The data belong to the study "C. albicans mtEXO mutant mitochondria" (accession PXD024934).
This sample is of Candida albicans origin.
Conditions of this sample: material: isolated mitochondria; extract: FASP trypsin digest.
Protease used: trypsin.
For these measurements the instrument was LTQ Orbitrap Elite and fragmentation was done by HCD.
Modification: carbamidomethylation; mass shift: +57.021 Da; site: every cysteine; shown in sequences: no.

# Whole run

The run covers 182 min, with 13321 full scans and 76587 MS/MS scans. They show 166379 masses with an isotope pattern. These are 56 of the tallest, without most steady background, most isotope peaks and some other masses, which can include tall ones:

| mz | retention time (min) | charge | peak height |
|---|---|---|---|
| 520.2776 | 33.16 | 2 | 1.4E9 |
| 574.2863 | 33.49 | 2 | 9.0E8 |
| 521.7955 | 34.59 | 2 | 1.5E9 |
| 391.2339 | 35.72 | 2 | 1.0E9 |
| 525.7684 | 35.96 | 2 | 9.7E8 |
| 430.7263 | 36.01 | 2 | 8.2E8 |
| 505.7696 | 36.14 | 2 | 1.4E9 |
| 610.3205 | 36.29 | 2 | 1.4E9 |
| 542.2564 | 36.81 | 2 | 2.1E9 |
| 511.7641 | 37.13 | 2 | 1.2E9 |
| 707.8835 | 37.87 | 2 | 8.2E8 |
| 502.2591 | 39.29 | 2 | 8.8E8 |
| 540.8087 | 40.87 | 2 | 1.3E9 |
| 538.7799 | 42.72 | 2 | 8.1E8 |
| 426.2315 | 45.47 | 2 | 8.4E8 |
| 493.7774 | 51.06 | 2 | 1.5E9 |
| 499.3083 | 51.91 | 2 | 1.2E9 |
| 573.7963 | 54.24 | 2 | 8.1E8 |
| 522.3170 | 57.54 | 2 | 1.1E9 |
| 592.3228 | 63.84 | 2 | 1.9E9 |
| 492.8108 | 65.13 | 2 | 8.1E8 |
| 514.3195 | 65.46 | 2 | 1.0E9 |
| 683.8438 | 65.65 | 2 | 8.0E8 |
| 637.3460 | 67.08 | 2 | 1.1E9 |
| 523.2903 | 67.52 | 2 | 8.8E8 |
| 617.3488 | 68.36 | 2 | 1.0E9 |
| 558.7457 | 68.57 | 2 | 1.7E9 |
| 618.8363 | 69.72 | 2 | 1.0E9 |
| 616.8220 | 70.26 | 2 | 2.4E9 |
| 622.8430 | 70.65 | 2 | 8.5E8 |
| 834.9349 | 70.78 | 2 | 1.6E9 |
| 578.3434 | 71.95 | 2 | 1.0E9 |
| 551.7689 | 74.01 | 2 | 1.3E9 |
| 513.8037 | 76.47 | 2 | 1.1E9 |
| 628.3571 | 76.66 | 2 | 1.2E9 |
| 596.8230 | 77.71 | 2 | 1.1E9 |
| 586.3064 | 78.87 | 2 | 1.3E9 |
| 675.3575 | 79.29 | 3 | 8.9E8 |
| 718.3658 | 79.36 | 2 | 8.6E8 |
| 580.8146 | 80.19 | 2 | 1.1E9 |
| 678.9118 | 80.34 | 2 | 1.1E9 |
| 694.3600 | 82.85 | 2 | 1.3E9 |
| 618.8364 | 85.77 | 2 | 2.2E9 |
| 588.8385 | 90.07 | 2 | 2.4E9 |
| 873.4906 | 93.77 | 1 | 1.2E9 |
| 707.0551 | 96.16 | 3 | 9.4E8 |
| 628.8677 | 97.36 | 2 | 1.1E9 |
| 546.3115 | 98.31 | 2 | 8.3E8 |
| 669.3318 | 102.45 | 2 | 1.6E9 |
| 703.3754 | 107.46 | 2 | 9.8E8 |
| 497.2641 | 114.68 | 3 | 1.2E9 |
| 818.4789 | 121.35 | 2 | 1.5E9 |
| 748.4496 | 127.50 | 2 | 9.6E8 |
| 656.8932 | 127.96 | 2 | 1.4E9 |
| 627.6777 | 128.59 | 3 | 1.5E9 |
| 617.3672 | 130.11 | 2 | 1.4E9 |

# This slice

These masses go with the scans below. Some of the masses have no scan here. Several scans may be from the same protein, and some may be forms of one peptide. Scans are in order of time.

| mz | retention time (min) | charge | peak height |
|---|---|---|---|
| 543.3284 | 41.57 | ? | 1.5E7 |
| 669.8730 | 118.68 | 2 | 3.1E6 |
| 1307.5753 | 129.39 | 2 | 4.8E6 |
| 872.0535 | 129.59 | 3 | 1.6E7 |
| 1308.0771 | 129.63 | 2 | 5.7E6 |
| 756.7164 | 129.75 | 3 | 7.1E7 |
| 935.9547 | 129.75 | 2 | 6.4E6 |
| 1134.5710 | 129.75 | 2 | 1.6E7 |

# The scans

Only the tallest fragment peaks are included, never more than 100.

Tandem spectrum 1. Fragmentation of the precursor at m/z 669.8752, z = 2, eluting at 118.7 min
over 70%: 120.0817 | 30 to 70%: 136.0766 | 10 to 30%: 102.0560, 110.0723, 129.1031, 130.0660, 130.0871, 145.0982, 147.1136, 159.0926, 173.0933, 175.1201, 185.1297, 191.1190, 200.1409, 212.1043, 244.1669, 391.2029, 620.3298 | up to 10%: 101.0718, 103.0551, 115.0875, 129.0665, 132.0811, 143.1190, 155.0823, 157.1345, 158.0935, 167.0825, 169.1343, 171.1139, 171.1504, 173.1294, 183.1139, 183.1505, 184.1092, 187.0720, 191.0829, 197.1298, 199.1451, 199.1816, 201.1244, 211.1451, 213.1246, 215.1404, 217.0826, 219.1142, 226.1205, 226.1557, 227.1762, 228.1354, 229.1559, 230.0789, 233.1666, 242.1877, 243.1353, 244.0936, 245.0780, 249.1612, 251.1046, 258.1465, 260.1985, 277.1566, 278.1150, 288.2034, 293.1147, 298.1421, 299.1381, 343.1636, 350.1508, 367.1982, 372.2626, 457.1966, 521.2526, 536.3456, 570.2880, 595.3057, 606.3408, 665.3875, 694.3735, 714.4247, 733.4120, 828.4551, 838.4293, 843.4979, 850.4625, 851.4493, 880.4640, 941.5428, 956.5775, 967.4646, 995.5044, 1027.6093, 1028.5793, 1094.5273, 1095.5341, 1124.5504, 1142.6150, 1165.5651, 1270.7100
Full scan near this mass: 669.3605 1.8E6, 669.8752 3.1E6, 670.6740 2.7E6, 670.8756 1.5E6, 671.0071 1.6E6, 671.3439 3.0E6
Possible peptides:
#1 VPNSLYEYLLK	near certain, 99%
Protein: Fmp27p (CAALFM_C405590WA, A0A1D8PMC0)
Matched peaks: 102.0560 = E immonium, 129.1031 = y1-H2O, 130.0871 = y1-NH3, 136.0766 = Y immonium, 147.1136 = y1, 169.1343 = a2, 197.1298 = b2, 242.1877 = y2-H2O, 260.1985 = y2, 536.3456 = y4, 620.3298 = y10^2+, 665.3875 = y5, 828.4551 = y6, 941.5428 = y7, 1028.5793 = y8, 1142.6150 = y9

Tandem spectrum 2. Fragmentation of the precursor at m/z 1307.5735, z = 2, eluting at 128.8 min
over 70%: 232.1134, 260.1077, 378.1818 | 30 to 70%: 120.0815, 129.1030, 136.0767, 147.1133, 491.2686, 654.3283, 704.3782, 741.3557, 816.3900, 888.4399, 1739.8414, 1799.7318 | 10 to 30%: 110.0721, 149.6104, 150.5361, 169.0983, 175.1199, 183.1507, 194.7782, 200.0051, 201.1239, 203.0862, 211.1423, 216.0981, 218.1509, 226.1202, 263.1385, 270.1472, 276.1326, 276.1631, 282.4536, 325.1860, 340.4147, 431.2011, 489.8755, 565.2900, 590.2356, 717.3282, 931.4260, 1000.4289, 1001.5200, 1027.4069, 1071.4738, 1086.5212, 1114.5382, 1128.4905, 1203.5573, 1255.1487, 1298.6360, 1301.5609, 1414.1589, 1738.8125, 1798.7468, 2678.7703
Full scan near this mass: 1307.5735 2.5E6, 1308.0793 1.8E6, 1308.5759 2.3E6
Possible peptides:
#1 CVVDDKVDSDDYSDLFSYICAK	near certain, 99%
Protein: pH-responsive protein 2 (PHR2, O13318)
Matched peaks: 120.0815 = F immonium, 129.1030 = y1-H2O, 136.0767 = Y immonium, 147.1133 = y1, 201.1239 = y2-NH3, 218.1509 = y2, 232.1134 = a2, 260.1077 = b2, 378.1818 = y3, 491.2686 = y4, 654.3283 = y5, 717.3282 = b6, 741.3557 = y6, 816.3900 = b7, 888.4399 = y7, 931.4260 = b8, 1000.4289 = b9-H2O, 1001.5200 = y8, 1128.4905 = y19^2+, 1203.5573 = y10, 1798.7468 = y15

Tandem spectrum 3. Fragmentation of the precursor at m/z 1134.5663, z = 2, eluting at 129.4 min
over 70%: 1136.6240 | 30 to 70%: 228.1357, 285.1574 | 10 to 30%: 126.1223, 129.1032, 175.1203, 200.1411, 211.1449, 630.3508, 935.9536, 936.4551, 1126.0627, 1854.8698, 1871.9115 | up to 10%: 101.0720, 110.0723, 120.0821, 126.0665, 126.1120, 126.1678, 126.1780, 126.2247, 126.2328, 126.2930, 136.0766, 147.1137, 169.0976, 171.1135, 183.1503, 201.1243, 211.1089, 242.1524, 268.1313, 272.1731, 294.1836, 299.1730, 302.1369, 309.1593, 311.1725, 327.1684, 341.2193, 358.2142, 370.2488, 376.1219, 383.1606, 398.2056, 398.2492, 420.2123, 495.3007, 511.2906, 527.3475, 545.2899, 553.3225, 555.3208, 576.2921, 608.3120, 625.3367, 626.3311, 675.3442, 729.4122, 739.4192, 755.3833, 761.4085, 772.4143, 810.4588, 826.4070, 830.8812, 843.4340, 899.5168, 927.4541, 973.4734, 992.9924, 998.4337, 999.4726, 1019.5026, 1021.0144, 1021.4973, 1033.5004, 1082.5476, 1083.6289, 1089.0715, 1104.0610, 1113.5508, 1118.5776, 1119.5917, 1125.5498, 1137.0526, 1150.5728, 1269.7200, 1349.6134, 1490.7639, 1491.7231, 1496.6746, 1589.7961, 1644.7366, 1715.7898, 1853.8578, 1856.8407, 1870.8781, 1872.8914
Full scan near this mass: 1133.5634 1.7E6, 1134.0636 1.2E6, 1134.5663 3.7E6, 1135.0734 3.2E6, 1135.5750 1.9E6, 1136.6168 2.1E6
Possible peptides:
#1 NLGIPIFFSEYGCNEVRPR	near certain, 99%
Protein: pH-responsive protein 2 (PHR2, O13318)
Matched peaks: 120.0821 = F immonium, 136.0766 = Y immonium, 175.1203 = y1, 200.1411 = a2, 211.1089 = b2-NH3, 228.1357 = b2, 268.1313 = b3-NH3, 272.1731 = y2, 285.1574 = b3, 358.2142 = PIF internal, 370.2488 = a4, 398.2492 = b4, 495.3007 = b5, 527.3475 = y4, 830.8812 = y13^2+, 927.4541 = y15-NH3^2+, 935.9536 = y15^2+, 936.4551 = y15^2+ M+1, 1021.0144 = y17^2+, 1118.5776 = b10, 1125.5498 = precursor-H2O^2+, 1126.0627 = precursor-NH3^2+, 1349.6134 = y11-NH3, 1496.6746 = y12-NH3, 1853.8578 = y15-NH3, 1854.8698 = y15-NH3 M+1, 1870.8781 = y15

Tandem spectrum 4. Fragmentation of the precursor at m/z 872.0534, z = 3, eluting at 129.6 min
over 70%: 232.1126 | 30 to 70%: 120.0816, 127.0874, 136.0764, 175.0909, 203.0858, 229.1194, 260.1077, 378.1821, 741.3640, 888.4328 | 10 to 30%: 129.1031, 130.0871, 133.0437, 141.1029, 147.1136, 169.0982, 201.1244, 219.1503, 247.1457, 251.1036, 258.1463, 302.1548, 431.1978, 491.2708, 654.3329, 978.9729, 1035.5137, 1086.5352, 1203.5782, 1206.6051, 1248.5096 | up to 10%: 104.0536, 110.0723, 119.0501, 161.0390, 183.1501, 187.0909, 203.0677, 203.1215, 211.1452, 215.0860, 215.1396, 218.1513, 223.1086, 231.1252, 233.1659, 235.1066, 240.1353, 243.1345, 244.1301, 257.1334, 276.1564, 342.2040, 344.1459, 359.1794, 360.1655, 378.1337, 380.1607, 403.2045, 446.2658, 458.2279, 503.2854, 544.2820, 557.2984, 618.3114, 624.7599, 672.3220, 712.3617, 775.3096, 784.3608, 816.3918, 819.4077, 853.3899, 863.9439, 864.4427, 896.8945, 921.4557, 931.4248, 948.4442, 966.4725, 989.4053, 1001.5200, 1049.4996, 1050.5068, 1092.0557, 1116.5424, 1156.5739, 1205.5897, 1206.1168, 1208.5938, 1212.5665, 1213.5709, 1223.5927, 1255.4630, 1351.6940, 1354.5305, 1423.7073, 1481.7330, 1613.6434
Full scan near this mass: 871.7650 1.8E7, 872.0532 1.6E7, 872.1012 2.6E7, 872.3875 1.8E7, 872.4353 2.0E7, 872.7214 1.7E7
Same neutral mass as scan 2, at another charge. Shared peaks include that scan's y2, y3, y4, y5, y6, y7, y8 and y10.
Possible peptides:
#1 CVVDDKVDSDDYSDLFSYICAK	near certain, 99%
Protein: pH-responsive protein 2 (PHR2, O13318)
Matched peaks: 120.0816 = F immonium, 129.1031 = y1-H2O, 130.0871 = y1-NH3, 133.0437 = a1, 136.0764 = Y immonium, 147.1136 = y1, 201.1244 = y2-NH3, 203.0677 = DS internal, 218.1513 = y2, 223.1086 = YS-CO internal, 229.1194 = DL internal, 232.1126 = a2, 244.1301 = DK internal, 251.1036 = YS internal, 260.1077 = b2, 359.1794 = b3, 378.1821 = y3, 458.2279 = VDDK internal, 491.2708 = y4, 624.7599 = b11^2+, 654.3329 = y5, 741.3640 = y6, 816.3918 = b7, 888.4328 = y7, 931.4248 = b8, 1001.5200 = y8, 1116.5424 = y9, 1203.5782 = y10, 1248.5096 = b11, 1613.6434 = b14
Likely co-fragmented peptide: AMVEILDDFVEKHPEELDNIEK (3+), giving 203.0858 = b2, 276.1564 = y2, 302.1548 = b3, 431.1978 = b4, 503.2854 = y4, 544.2820 = b5, 618.3114 = y5, 1086.5352 = y9, 1223.5927 = y10, 1351.6940 = y11

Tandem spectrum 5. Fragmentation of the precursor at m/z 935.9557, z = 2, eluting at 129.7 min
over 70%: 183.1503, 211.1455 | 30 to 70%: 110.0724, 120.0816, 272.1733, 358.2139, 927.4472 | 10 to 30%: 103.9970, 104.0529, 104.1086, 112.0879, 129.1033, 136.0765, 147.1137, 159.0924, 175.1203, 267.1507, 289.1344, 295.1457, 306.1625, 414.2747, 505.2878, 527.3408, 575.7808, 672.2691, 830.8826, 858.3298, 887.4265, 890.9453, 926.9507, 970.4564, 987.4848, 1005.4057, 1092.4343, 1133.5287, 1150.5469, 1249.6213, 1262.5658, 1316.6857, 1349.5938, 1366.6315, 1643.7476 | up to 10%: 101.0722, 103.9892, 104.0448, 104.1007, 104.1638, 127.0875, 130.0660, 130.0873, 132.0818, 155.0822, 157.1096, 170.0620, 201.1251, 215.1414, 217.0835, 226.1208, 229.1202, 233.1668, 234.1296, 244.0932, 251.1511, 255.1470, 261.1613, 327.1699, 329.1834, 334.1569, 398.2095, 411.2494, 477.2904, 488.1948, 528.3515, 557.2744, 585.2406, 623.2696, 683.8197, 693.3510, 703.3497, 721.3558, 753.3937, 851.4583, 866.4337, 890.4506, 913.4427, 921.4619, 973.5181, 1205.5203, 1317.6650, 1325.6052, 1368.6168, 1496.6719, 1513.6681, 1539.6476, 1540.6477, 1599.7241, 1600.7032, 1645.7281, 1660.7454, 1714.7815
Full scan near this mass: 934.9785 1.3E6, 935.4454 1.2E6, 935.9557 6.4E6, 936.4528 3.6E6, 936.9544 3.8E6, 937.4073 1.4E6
Compared with scan 3, the neutral mass is about 397.22 Da lighter. The two peak together, so the shorter may have broken off the longer in the ion source. The peaks in common include that scan's y1, y2, y4 and y13^2+. Shifted by that mass: scan 3's b10 to 721.3558 (b6 here).
Possible peptides:
#1 PIFFSEYGCNEVRPR	near certain, 99%
Protein: pH-responsive protein 2 (PHR2, O13318)
Matched peaks: 112.0879 = R-NH3 immonium, 120.0816 = F immonium, 136.0765 = Y immonium, 157.1096 = y1-H2O, 175.1203 = y1, 183.1503 = a2, 201.1251 = EV-CO internal, 211.1455 = b2, 217.0835 = SE internal, 229.1202 = EV internal, 233.1668 = IF-CO internal, 244.0932 = NE internal, 255.1470 = y2-NH3, 261.1613 = IF internal, 267.1507 = FF-CO internal, 272.1733 = y2, 295.1457 = FF internal, 358.2139 = b3, 411.2494 = y3-NH3, 477.2904 = a4, 505.2878 = b4, 527.3408 = y4, 575.7808 = y9^2+, 683.8197 = y11^2+, 703.3497 = b6-H2O, 721.3558 = b6, 753.3937 = y6-NH3, 830.8826 = y13^2+, 887.4265 = y14^2+, 913.4427 = y7-NH3, 926.9507 = precursor-H2O^2+, 927.4472 = precursor-NH3^2+, 970.4564 = y8-NH3, 987.4848 = y8, 1133.5287 = y9-NH3, 1150.5469 = y9, 1262.5658 = y10-NH3, 1349.5938 = y11-NH3, 1366.6315 = y11, 1496.6719 = y12-NH3, 1513.6681 = y12, 1599.7241 = b13, 1643.7476 = y13-NH3, 1660.7454 = y13

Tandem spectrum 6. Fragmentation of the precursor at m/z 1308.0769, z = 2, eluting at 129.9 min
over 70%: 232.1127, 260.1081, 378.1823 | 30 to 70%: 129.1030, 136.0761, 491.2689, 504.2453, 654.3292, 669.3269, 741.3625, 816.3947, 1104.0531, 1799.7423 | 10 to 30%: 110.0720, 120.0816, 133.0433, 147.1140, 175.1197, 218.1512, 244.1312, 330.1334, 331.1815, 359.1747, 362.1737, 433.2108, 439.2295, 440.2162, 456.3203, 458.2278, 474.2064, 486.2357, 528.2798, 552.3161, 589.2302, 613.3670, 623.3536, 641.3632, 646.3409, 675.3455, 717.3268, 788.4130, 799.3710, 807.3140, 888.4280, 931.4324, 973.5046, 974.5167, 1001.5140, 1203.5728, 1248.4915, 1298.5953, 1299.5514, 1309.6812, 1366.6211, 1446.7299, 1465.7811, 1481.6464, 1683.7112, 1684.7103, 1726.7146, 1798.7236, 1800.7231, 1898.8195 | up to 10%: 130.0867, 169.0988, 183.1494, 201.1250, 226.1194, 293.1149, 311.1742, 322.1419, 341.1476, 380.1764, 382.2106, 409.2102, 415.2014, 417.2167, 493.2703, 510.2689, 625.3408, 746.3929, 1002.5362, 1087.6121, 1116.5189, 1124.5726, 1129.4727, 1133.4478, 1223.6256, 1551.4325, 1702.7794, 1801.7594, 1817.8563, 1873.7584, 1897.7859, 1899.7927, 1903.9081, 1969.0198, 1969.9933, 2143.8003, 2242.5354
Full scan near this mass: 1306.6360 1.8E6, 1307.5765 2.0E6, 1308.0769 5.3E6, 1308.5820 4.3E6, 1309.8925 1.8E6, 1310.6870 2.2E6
Possible peptides:
#1 CVVDDKVDSDDYSDLFSYICAK with an M+1 precursor	near certain, 99%
Protein: pH-responsive protein 2 (PHR2, O13318)
Matched peaks: 120.0816 = F immonium, 129.1030 = y1-H2O, 130.0867 = y1-NH3, 133.0433 = a1, 136.0761 = Y immonium, 147.1140 = y1, 201.1250 = y2-NH3, 218.1512 = y2, 232.1127 = a2, 244.1312 = DK internal, 260.1081 = b2, 331.1815 = a3, 359.1747 = b3, 378.1823 = y3, 458.2278 = VDDK internal, 474.2064 = b4, 491.2689 = y4, 589.2302 = b5, 654.3292 = y5, 717.3268 = b6, 741.3625 = y6, 799.3710 = b7-NH3, 807.3140 = b14^2+, 816.3947 = b7, 888.4280 = y7, 931.4324 = b8, 1001.5140 = y8, 1116.5189 = y9, 1203.5728 = y10, 1248.4915 = b11, 1366.6211 = y11, 1481.6464 = y12, 1683.7112 = y14, 1684.7103 = y14 M+1, 1726.7146 = b15, 1798.7236 = y15, 1799.7423 = y15 M+1, 1873.7584 = b16, 1897.7859 = y16

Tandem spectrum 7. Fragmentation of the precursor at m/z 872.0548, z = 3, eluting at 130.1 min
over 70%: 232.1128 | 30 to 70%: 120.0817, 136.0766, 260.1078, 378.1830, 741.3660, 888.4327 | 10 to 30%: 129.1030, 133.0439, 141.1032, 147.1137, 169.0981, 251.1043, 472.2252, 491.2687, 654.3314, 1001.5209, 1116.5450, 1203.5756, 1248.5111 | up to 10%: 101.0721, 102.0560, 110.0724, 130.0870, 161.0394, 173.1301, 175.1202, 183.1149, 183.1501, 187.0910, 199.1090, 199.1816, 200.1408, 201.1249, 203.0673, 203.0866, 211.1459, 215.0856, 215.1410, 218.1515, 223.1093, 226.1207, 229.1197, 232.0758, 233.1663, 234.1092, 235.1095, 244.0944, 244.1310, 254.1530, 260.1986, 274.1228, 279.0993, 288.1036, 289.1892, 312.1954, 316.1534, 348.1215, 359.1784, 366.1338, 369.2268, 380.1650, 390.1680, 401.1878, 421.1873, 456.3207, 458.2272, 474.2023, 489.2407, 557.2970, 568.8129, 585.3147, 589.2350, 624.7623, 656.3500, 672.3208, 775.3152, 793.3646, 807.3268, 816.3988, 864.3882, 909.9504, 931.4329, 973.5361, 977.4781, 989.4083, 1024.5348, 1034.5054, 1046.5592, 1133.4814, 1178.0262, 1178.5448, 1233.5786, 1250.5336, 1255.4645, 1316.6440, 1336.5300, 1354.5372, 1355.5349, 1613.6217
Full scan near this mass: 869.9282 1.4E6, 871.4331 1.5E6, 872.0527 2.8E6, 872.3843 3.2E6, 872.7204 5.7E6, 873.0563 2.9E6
The same precursor as scan 4. Shared peaks include scan 4's y3, y4, y5, y6, y7, y8, y9 and y10.
Possible peptides:
#1 CVVDDKVDSDDYSDLFSYICAK	near certain, 99%
Protein: pH-responsive protein 2 (PHR2, O13318)
Matched peaks: 120.0817 = F immonium, 129.1030 = y1-H2O, 130.0870 = y1-NH3, 133.0439 = a1, 136.0766 = Y immonium, 147.1137 = y1, 200.1408 = y2-H2O, 201.1249 = y2-NH3, 203.0673 = DS internal, 218.1515 = y2, 223.1093 = YS-CO internal, 229.1197 = DL internal, 232.0758 = CA internal, 232.1128 = a2, 235.1095 = FS internal, 244.1310 = DK internal, 251.1043 = YS internal, 260.1078 = b2, 274.1228 = IC internal, 279.0993 = DY internal, 316.1534 = SDL internal, 348.1215 = DYS-H2O internal, 359.1784 = b3, 366.1338 = DYS internal, 378.1830 = y3, 458.2272 = VDDK internal, 474.2023 = b4, 491.2687 = y4, 589.2350 = b5, 624.7623 = b11^2+, 654.3314 = y5, 741.3660 = y6, 807.3268 = b14^2+, 816.3988 = b7, 888.4327 = y7, 931.4329 = b8, 1001.5209 = y8, 1116.5450 = y9, 1133.4814 = b10, 1178.0262 = y20^2+, 1203.5756 = y10, 1248.5111 = b11, 1613.6217 = b14

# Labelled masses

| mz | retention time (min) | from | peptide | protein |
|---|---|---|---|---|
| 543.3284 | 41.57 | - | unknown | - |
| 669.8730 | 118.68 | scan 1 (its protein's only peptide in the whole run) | VPNSLYEYLLK | Fmp27p (A0A1D8PMC0) (rests on one peptide) |
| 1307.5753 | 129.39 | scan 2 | CVVDDKVDSDDYSDLFSYICAK | PHR2 |
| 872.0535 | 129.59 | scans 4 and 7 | CVVDDKVDSDDYSDLFSYICAK | PHR2 |
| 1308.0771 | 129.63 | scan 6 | CVVDDKVDSDDYSDLFSYICAK with an M+1 precursor | PHR2 |
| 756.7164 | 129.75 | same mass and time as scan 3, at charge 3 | NLGIPIFFSEYGCNEVRPR | PHR2 |
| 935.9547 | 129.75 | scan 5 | PIFFSEYGCNEVRPR | PHR2 |
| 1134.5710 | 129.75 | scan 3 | NLGIPIFFSEYGCNEVRPR | PHR2 |

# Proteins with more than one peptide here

- Scans 2, 3, 4, 5, 6 and 7: 3 peptides of pH-responsive protein 2 (PHR2, O13318). These scans cover residues 251-269 and 378-399 of its 544 residues.